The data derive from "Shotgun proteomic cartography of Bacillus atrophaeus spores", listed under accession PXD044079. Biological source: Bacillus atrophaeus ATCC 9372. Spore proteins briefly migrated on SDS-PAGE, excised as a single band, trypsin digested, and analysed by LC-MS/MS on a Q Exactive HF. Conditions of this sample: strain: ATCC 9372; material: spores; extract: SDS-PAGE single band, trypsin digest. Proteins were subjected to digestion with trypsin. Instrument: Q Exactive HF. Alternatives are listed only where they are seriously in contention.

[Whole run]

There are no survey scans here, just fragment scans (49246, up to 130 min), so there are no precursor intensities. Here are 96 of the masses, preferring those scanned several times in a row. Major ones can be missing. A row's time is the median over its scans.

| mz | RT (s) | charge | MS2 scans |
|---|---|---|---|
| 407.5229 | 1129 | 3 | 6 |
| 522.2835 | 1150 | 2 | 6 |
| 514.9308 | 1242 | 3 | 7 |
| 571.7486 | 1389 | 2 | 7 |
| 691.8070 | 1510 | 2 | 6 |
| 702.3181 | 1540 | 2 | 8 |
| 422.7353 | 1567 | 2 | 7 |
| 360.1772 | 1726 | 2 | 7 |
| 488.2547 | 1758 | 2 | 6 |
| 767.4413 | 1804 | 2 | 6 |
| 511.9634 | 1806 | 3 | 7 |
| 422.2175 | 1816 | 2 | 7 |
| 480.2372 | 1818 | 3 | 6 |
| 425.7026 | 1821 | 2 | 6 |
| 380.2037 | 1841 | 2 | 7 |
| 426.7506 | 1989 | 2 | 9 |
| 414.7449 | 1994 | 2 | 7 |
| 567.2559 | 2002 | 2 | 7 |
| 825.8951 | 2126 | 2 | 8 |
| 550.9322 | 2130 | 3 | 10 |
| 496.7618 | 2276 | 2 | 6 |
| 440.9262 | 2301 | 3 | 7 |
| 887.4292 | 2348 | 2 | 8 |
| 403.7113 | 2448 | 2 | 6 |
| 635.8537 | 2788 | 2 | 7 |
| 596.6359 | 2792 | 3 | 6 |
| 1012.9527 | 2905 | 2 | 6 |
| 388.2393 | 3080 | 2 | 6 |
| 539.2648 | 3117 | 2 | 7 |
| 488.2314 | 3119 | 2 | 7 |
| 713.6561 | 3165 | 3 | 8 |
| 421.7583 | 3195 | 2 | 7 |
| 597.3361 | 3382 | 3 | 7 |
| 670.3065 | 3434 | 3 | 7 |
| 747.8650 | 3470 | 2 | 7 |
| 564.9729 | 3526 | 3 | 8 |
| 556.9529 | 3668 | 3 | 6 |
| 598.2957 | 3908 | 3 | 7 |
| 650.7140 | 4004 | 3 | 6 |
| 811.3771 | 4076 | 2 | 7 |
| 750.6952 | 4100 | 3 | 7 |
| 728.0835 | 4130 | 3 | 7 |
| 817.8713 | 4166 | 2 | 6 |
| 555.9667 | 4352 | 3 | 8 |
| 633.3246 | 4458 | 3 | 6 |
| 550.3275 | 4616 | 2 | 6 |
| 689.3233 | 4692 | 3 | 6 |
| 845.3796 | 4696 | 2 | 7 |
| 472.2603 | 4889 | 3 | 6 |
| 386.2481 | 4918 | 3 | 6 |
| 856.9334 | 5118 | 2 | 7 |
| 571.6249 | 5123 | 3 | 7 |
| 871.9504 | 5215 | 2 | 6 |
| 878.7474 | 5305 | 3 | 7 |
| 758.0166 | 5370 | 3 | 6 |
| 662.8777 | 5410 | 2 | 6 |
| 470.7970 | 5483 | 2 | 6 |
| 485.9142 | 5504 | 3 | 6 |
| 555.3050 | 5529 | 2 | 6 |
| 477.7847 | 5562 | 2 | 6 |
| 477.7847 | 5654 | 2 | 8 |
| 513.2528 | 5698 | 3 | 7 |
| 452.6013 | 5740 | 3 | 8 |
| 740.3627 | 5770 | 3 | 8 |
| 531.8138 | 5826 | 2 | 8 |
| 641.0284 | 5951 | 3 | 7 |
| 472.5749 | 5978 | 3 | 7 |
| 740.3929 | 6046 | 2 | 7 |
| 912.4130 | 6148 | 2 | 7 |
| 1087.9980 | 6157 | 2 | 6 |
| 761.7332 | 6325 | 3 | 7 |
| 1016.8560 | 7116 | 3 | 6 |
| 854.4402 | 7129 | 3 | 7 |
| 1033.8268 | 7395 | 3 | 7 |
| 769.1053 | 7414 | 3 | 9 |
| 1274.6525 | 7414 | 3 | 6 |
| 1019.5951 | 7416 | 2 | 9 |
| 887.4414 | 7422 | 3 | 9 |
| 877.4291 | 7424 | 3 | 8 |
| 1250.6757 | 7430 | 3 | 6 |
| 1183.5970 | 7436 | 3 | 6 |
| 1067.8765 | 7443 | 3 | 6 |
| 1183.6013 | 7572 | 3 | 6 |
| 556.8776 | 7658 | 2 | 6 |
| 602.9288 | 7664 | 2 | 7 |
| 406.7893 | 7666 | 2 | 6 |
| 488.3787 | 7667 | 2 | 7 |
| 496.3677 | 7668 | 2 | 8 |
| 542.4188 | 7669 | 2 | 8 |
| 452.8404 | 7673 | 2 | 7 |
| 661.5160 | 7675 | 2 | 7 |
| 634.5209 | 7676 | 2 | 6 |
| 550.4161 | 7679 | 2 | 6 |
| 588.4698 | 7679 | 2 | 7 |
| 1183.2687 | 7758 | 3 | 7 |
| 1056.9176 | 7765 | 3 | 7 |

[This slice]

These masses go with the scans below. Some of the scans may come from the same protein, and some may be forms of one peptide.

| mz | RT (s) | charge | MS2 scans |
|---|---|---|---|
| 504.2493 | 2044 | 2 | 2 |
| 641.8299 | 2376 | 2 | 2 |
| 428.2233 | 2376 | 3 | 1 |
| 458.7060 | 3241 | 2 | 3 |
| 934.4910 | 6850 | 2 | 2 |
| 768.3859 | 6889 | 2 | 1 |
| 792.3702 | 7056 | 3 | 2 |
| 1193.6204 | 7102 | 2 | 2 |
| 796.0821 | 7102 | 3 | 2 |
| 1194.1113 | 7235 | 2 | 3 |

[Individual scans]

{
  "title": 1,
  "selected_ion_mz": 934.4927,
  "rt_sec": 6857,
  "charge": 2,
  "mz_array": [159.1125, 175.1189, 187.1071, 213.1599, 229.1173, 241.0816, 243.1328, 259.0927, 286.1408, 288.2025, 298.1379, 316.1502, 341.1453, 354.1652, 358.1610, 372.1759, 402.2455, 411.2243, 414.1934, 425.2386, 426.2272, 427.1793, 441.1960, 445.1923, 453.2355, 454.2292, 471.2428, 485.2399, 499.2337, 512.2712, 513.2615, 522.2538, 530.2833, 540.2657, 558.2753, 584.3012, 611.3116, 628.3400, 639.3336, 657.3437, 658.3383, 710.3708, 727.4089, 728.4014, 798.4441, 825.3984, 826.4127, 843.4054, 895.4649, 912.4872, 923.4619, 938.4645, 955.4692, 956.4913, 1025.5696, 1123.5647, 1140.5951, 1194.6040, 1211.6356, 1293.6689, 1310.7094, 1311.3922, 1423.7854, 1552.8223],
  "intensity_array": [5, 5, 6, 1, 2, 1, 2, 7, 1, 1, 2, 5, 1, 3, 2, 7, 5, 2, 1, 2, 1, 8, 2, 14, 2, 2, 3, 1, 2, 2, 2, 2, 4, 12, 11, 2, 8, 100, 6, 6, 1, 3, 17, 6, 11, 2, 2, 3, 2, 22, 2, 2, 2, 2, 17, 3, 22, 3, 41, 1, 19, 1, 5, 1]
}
Fragment matches: 175.1189 is y1; 288.2025 is y2; 402.2455 is y3; 628.3400 is y5; 727.4089 is y6; 798.4441 is y7; 912.4872 is y8; 1025.5696 is y9; 1140.5951 is y10; 1211.6356 is y11; 1310.7094 is y12; 1423.7854 is y13; 1552.8223 is y14; 187.1071 is b2; 316.1502 is b3; 445.1923 is b4; 558.2753 is b5; 657.3437 is b6; 843.4054 is b8; 956.4913 is b9; 611.3116 is y5-NH3; 895.4649 is y8-NH3; 1194.6040 is y11-NH3; 1293.6689 is y12-NH3; 298.1379 is b3-H2O; 427.1793 is b4-H2O; 540.2657 is b5-H2O; 639.3336 is b6-H2O; 710.3708 is b7-H2O; 825.3984 is b8-H2O; 1123.5647 is b11-H2O; 159.1125 is a2; 530.2833 is a5; 213.1599 is int LV; 229.1173 is int VE; 241.0816 is int EE-H2O; 243.1328 is int EL; 259.0927 is int EE; 286.1408 is int VAD; 341.1453 is int PEN; 354.1652 is int EEL-H2O; 358.1610 is int VEE; 372.1759 is int EEL; 454.2292 is int PENI; 471.2428 is int VEEL
Possible peptides:
1) SVEELVADLNAVPENIR 0.99

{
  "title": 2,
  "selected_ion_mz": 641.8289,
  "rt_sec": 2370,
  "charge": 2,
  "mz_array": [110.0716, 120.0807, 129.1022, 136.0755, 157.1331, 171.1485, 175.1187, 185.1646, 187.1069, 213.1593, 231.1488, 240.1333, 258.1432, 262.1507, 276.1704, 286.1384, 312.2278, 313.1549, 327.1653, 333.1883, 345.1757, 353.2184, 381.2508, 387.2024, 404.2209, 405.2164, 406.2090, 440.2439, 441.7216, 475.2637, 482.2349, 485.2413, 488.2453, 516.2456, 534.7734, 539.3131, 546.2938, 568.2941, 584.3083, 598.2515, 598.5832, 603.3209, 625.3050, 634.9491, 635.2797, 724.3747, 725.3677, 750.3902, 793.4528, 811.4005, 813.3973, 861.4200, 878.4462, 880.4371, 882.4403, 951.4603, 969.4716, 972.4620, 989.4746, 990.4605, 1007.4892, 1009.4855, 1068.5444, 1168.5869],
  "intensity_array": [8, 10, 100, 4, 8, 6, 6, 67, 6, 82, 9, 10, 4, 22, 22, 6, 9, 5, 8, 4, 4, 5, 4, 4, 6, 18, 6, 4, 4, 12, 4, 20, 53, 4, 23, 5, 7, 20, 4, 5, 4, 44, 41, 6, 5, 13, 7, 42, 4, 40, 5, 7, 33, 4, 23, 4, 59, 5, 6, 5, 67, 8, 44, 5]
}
Fragment matches: 175.1187 is y1; 333.1883 is y3; 404.2209 is y4; 475.2637 is y5; 546.2938 is y6; 603.3209 is y7; 750.3902 is y8; 878.4462 is y9; 1007.4892 is y10; 568.2941 is y11++; 276.1704 is b2; 405.2164 is b3; 989.4746 is y10-H2O; 990.4605 is y10-NH3; 387.2024 is b3-H2O; 516.2456 is b4-NH3; 861.4200 is b8-H2O; 120.0807 is imm(F)
Possible peptides:
1) FKEQFGAAATGR 0.99
Likely also present: IVVSASVHPESR (2+), giving 213.1593 is b2; 262.1507 is y2; 312.2278 is b3; 488.2453 is y4; 625.3050 is y5; 724.3747 is y6; 793.4528 is b8; 811.4005 is y7; 882.4403 is y8; 969.4716 is y9; 1068.5444 is y10

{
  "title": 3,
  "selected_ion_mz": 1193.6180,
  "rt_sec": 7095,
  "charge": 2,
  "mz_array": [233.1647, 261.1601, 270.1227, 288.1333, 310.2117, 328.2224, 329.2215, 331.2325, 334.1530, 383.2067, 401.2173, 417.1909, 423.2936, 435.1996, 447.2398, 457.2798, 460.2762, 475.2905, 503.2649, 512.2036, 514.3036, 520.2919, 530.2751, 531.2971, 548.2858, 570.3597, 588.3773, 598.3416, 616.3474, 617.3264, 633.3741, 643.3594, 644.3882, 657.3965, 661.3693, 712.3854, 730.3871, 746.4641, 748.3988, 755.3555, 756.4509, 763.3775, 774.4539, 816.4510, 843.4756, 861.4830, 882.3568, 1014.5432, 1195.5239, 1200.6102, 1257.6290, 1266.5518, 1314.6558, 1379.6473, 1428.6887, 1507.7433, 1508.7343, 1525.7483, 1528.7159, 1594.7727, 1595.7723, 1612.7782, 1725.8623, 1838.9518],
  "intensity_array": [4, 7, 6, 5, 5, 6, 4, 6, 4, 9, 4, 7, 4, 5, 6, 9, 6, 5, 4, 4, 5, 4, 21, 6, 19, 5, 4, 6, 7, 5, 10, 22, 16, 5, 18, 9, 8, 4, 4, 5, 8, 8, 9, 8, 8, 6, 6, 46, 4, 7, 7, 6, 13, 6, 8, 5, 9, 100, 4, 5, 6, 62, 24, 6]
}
Fragment matches: 331.2325 is y3; 460.2762 is y4; 816.4510 is y8; 1014.5432 is y10; 1200.6102 is y12; 1257.6290 is y13; 1314.6558 is y14; 1428.6887 is y15; 1525.7483 is y16; 763.3775 is y16++; 1612.7782 is y17; 1725.8623 is y18; 1838.9518 is y19; 261.1601 is b2; 447.2398 is b3; 548.2858 is b4; 661.3693 is b5; 774.4539 is b6; 861.4830 is b7; 1507.7433 is y16-H2O; 1508.7343 is y16-NH3; 1594.7727 is y17-H2O; 530.2751 is b4-H2O; 643.3594 is b5-H2O; 756.4509 is b6-H2O; 843.4756 is b7-H2O; 233.1647 is a2; 520.2919 is a4; 633.3741 is a5; 746.4641 is a6; 270.1227 is int WT-H2O; 288.1333 is int WT; 310.2117 is int TLL-H2O; 328.2224 is int TLL; 334.1530 is int FW; 383.2067 is int WTL-H2O; 401.2173 is int WTL; 417.1909 is int FWT-H2O; 435.1996 is int FWT; 514.3036 is int WTLL; 1595.7723 is y17-H2O isotope
Possible peptides:
1) LFWTLLSPNGGGEPTGDLAEAIK 0.99

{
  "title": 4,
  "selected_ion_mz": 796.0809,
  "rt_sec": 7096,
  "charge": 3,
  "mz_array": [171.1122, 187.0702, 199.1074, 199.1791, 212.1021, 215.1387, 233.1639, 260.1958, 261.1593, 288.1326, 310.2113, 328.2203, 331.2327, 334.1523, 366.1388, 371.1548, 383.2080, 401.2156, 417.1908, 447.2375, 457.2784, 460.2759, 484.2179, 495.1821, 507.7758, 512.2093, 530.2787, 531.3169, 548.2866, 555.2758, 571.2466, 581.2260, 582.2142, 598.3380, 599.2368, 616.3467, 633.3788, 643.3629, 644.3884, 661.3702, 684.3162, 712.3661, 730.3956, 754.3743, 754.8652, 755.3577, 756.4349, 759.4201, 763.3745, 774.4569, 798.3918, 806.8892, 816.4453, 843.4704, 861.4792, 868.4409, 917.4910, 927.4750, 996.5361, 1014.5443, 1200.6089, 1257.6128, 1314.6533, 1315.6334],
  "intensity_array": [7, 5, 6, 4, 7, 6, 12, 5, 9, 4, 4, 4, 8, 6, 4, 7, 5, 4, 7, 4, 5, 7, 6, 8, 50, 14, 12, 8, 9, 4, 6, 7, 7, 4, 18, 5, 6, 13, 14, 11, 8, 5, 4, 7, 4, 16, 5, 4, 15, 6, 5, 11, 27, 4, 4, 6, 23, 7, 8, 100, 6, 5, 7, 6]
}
The same neutral mass as scan 3, at another charge and at about the same time. Recurring here: scan 3's b7, y3, y4, y8, y10, y12, y14 and y16++.
Fragment matches: 260.1958 is y2; 331.2327 is y3; 460.2759 is y4; 531.3169 is y5; 644.3884 is y6; 759.4201 is y7; 816.4453 is y8; 917.4910 is y9; 1014.5443 is y10; 507.7758 is y10++; 1200.6089 is y12; 1314.6533 is y14; 763.3745 is y16++; 806.8892 is y17++; 261.1593 is b2; 447.2375 is b3; 548.2866 is b4; 661.3702 is b5; 774.4569 is b6; 861.4792 is b7; 996.5361 is y10-H2O; 754.3743 is y16-H2O++; 754.8652 is y16-NH3++; 530.2787 is b4-H2O; 643.3629 is b5-H2O; 756.4349 is b6-H2O; 843.4704 is b7-H2O; 233.1639 is a2; 633.3788 is a5; 171.1122 is int PT-CO; 187.0702 is int GE; 199.1074 is int PT; 212.1021 is int PN; 215.1387 is int TL; 288.1326 is int WT; 310.2113 is int TLL-H2O; 328.2203 is int TLL; 334.1523 is int FW; 371.1548 is int PTGD; 383.2080 is int WTL-H2O; 401.2156 is int WTL; 512.2093 is int PNGGGE; 555.2758 is int PTGDLA
Possible peptides:
1) LFWTLLSPNGGGEPTGDLAEAIK 0.99

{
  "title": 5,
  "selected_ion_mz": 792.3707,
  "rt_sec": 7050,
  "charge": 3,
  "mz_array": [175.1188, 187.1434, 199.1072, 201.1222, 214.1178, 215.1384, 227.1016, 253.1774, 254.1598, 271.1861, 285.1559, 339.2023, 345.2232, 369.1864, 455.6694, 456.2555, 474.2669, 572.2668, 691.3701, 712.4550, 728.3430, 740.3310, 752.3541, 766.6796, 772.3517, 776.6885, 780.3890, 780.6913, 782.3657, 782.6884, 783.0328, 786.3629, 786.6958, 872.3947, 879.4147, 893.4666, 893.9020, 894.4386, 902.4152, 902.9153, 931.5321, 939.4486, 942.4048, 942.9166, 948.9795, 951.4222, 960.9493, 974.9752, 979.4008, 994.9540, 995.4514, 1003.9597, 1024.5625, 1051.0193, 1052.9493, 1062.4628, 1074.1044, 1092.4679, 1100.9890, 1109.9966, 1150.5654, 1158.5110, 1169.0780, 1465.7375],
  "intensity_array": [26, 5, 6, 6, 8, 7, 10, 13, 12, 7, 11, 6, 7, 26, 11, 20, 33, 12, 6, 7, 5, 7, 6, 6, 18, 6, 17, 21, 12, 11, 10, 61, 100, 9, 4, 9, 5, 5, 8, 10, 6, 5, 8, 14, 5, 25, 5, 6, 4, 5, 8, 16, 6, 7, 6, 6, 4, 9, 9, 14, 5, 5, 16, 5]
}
Fragment matches: none made
Possible peptides: unidentified

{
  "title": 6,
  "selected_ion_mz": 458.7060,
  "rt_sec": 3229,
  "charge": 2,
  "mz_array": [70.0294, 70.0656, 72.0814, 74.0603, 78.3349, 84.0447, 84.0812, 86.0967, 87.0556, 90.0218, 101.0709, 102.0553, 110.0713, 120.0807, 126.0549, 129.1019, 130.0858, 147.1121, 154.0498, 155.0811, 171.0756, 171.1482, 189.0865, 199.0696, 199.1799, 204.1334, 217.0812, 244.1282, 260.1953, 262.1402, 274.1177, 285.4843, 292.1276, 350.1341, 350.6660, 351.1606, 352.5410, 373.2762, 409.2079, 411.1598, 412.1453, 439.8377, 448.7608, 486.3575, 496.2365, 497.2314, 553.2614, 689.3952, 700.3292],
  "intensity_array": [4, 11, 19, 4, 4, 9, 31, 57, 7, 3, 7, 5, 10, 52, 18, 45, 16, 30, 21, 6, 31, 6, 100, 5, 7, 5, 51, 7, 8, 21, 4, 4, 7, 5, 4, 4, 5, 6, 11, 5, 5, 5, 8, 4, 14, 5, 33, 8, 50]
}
Fragment matches: 147.1121 is y1; 262.1402 is y2; 409.2079 is y3; 496.2365 is y4; 553.2614 is y5; 700.3292 is y6; 350.6660 is y6++; 217.0812 is b2; 129.1019 is y1-H2O; 130.0858 is y1-NH3; 244.1282 is y2-H2O; 199.0696 is b2-H2O; 189.0865 is a2; 274.1177 is int FGS-H2O; 292.1276 is int FGS; 350.1341 is int SFD; 84.0447 is imm(E-H2O); 84.0812 is imm(K-NH3); 102.0553 is imm(E); 120.0807 is imm(F)
Possible peptides:
1) SEFGSFDK 0.99

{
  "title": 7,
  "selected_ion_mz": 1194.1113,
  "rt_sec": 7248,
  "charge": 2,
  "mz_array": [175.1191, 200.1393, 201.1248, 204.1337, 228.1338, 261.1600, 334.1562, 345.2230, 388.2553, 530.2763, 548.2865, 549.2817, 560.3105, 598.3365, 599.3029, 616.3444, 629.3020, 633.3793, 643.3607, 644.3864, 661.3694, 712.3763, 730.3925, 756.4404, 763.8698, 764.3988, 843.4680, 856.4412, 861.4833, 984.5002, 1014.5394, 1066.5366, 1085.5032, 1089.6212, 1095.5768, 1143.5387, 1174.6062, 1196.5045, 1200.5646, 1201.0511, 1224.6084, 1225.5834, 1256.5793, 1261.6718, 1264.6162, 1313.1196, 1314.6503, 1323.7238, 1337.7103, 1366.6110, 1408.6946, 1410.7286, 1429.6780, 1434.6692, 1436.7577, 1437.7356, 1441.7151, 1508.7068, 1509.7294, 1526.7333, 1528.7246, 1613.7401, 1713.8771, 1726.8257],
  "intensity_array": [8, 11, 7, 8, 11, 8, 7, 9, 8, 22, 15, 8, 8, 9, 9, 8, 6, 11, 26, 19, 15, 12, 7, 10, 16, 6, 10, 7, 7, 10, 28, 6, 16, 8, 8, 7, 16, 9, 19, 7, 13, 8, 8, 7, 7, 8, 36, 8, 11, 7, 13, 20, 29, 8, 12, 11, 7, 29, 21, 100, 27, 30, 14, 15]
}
Compared with scan 3, this peptide measures about 0.99 Da heavier. Recurring here: that scan's b2, b4, b5, b7, y10 and y14. Shifted by that mass, divided by the ion's charge: that scan's y15 to 1429.6780, y16 to 1526.7333, y16++ to 763.8698, y17 to 1613.7401, y18 to 1726.8257.
Fragment matches: 1014.5394 is y10; 1314.6503 is y14; 1429.6780 is y15; 1526.7333 is y16; 763.8698 is y16++; 1613.7401 is y17; 1726.8257 is y18; 261.1600 is b2; 548.2865 is b4; 661.3694 is b5; 861.4833 is b7; 1508.7068 is y16-H2O; 530.2763 is b4-H2O; 643.3607 is b5-H2O; 756.4404 is b6-H2O; 843.4680 is b7-H2O; 201.1248 is int LS; 334.1562 is int FW
Possible peptides:
1) LFWTLLSPN[Deamidated]GGGEPTGDLAEAIK 0.90

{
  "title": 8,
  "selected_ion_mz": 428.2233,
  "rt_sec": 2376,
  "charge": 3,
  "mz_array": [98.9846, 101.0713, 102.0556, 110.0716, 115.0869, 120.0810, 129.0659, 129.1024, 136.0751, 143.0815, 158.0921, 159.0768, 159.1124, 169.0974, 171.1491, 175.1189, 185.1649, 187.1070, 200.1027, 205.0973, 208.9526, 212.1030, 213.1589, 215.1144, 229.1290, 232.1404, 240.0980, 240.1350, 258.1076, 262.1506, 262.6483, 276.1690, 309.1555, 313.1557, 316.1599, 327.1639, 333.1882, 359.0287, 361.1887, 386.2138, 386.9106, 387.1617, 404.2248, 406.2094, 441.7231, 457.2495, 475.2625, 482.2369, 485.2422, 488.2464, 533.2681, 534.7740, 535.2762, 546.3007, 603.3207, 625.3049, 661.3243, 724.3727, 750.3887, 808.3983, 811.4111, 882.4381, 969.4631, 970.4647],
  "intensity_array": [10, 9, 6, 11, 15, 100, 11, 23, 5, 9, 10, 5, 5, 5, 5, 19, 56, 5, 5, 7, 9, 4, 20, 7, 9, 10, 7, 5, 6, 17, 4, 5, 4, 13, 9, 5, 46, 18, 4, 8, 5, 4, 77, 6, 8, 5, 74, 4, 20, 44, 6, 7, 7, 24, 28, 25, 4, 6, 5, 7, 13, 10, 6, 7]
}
Same neutral mass as scan 2, at another charge and at about the same time. Recurring here: that scan's b2, y1, y3, y4, y5, y6, y7 and y8.
Fragment matches: 175.1189 is y1; 232.1404 is y2; 333.1882 is y3; 404.2248 is y4; 475.2625 is y5; 546.3007 is y6; 603.3207 is y7; 750.3887 is y8; 276.1690 is b2; 533.2681 is b4; 808.3983 is b7; 158.0921 is y1-NH3; 215.1144 is y2-NH3; 316.1599 is y3-NH3; 386.2138 is y4-H2O; 457.2495 is y5-H2O; 229.1290 is y5-H2O++; 115.0869 is int AA-CO; 129.0659 is int GA; 143.0815 is int AA; 159.0768 is int TG; 200.1027 is int GAA; 205.0973 is int FG; 240.0980 is int EQ-H2O; 258.1076 is int EQ; 101.0713 is imm(Q); 102.0556 is imm(E); 120.0810 is imm(F)
Possible peptides:
1) FKEQFGAAATGR 0.99
Likely also present: IVVSASVHPESR (3+), giving 213.1589 is b2; 262.1506 is y2; 488.2464 is y4; 625.3049 is y5; 724.3727 is y6; 811.4111 is y7; 882.4381 is y8

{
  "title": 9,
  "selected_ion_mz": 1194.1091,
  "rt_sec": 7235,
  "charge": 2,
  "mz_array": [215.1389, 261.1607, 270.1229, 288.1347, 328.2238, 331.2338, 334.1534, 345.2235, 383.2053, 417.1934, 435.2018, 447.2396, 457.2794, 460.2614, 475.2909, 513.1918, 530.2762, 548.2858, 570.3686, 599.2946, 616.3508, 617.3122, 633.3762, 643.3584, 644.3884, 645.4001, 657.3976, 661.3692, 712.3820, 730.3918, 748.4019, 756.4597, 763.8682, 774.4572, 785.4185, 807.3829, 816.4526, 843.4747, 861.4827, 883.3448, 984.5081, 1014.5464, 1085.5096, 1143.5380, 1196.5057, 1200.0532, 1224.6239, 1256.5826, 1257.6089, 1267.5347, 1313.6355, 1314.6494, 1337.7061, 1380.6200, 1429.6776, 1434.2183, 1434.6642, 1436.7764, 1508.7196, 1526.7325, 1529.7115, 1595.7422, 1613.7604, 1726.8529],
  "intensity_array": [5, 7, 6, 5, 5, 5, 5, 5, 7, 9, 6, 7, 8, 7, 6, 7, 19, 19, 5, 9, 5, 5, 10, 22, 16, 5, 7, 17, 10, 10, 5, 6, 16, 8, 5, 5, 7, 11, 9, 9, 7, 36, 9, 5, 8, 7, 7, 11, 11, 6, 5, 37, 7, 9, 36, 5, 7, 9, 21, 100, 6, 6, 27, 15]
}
Same precursor as scan 7 and at about the same time. The peaks in common include scan 7's b7, y10, y14, y15, y16, y16++, y17 and y18.
Fragment matches: 331.2338 is y3; 644.3884 is y6; 816.4526 is y8; 1014.5464 is y10; 1314.6494 is y14; 1429.6776 is y15; 1526.7325 is y16; 763.8682 is y16++; 1613.7604 is y17; 807.3829 is y17++; 1726.8529 is y18; 261.1607 is b2; 447.2396 is b3; 548.2858 is b4; 661.3692 is b5; 774.4572 is b6; 861.4827 is b7; 1508.7196 is y16-H2O; 1595.7422 is y17-H2O; 530.2762 is b4-H2O; 643.3584 is b5-H2O; 843.4747 is b7-H2O; 633.3762 is a5; 215.1389 is int TL; 270.1229 is int WT-H2O; 288.1347 is int WT; 328.2238 is int TLL; 334.1534 is int FW; 417.1934 is int FWT-H2O; 435.2018 is int FWT; 513.1918 is int PN[Deamidated]GGGE
Possible peptides:
1) LFWTLLSPN[Deamidated]GGGEPTGDLAEAIK 0.98

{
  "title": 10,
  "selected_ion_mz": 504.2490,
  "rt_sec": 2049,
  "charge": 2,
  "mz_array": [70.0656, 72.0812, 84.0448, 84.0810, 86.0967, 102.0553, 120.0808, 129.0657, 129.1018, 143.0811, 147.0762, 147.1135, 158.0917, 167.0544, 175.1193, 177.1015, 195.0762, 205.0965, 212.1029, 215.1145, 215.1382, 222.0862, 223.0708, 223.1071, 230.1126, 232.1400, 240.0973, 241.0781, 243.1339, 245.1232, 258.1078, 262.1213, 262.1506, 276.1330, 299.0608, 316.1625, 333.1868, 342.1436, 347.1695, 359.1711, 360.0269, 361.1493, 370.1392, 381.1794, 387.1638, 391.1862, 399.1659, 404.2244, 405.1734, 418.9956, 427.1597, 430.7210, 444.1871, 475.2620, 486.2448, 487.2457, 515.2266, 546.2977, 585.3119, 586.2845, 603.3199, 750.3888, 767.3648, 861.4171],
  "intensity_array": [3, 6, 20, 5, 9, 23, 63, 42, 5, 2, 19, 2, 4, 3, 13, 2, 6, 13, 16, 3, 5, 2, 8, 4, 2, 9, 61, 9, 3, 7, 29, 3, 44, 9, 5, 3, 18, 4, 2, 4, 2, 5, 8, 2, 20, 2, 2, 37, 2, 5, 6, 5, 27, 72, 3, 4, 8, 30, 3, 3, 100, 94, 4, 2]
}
Relative to scan 2, the neutral mass is about 275.16 Da lighter. Shared peaks include scan 2's y1, y3, y4, y5, y6, y7 and y8.
Fragment matches: 175.1193 is y1; 232.1400 is y2; 333.1868 is y3; 404.2244 is y4; 475.2620 is y5; 546.2977 is y6; 603.3199 is y7; 750.3888 is y8; 258.1078 is b2; 405.1734 is b3; 158.0917 is y1-NH3; 215.1145 is y2-NH3; 316.1625 is y3-NH3; 585.3119 is y7-H2O; 861.4171 is y9-NH3; 430.7210 is y9-H2O++; 240.0973 is b2-H2O; 241.0781 is b2-NH3; 387.1638 is b3-H2O; 444.1871 is b4-H2O; 515.2266 is b5-H2O; 102.0553 is a1; 230.1126 is a2; 129.0657 is int GA; 143.0811 is int AA; 177.1015 is int FG-CO; 205.0965 is int FG; 276.1330 is int QF; 347.1695 is int FGAA; 84.0448 is imm(E-H2O); 120.0808 is imm(F)
Possible peptides:
1) EQFGAAATGR 0.99

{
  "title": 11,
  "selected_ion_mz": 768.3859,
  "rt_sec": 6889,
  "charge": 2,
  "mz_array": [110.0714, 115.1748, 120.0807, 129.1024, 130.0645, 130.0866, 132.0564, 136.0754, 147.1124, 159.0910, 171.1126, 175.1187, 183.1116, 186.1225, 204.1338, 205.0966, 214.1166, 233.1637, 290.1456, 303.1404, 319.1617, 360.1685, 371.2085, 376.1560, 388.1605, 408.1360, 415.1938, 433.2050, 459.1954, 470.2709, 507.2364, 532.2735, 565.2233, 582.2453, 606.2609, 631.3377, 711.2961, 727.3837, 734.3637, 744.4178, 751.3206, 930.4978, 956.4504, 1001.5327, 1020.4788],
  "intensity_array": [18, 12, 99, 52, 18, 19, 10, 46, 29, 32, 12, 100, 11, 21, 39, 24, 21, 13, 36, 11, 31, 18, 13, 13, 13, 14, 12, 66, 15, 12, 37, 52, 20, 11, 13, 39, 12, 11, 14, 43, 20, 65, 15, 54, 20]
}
Fragment matches: 147.1124 is y1; 204.1338 is y2; 319.1617 is y3; 433.2050 is y4; 532.2735 is y5; 631.3377 is y6; 744.4178 is y7; 930.4978 is y8; 1001.5327 is y9; 205.0966 is b2; 606.2609 is b6; 129.1024 is y1-H2O; 130.0866 is y1-NH3; 186.1225 is y2-H2O; 415.1938 is y4-H2O; 214.1166 is int VN; 371.2085 is int AWL; 388.1605 is int GSGW; 120.0807 is imm(F); 159.0910 is imm(W)
Possible peptides:
1) FGSGWAWLVVNN[Deamidated]GK 0.99

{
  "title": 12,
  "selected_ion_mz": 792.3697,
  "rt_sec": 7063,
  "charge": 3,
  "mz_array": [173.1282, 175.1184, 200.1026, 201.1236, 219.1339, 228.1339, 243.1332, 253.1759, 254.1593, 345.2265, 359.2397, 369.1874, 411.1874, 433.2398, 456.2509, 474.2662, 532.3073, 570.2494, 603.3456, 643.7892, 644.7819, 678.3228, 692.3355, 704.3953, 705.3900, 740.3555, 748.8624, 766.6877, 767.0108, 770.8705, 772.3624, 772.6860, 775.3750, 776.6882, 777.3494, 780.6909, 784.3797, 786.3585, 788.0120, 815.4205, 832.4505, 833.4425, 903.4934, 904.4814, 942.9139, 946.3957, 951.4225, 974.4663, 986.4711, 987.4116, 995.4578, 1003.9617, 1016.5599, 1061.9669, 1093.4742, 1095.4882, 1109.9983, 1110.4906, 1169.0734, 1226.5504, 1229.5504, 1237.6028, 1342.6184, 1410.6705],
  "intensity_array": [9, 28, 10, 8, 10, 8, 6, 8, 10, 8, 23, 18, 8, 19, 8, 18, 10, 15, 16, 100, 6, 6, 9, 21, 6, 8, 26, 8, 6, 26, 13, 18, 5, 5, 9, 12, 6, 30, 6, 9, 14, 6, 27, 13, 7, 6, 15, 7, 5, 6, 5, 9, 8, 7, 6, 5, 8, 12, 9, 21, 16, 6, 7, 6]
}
Fragment matches: none made
Possible peptides: not identified

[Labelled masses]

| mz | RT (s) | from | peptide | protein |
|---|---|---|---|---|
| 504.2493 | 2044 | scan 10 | EQFGAAATGR | Superoxide dismutase (A0ABM5LYY9) |
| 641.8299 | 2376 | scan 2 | FKEQFGAAATGR | Superoxide dismutase (A0ABM5LYY9) |
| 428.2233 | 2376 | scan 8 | FKEQFGAAATGR | Superoxide dismutase (A0ABM5LYY9) |
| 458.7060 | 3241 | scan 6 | SEFGSFDK | Superoxide dismutase (A0ABM5LYY9) |
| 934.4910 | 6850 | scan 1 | SVEELVADLNAVPENIR | Superoxide dismutase (A0ABM5LYY9) |
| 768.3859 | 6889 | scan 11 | FGSGWAWLVVNN[Deamidated]GK | Superoxide dismutase (A0ABM5LYY9) |
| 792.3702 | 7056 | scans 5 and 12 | unknown | - |
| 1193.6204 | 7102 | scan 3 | LFWTLLSPNGGGEPTGDLAEAIK | Superoxide dismutase (A0ABM5LYY9) |
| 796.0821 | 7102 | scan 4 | LFWTLLSPNGGGEPTGDLAEAIK | Superoxide dismutase (A0ABM5LYY9) |
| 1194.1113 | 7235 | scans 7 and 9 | LFWTLLSPN[Deamidated]GGGEPTGDLAEAIK | Superoxide dismutase (A0ABM5LYY9) |

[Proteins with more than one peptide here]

- Scans 1, 2, 3, 4, 6, 7, 8, 9, 10 and 11: 6 peptides of Superoxide dismutase (BATR1942_10825, A0ABM5LYY9). These scans cover residues 53-69 and 84-140 of its 202 residues.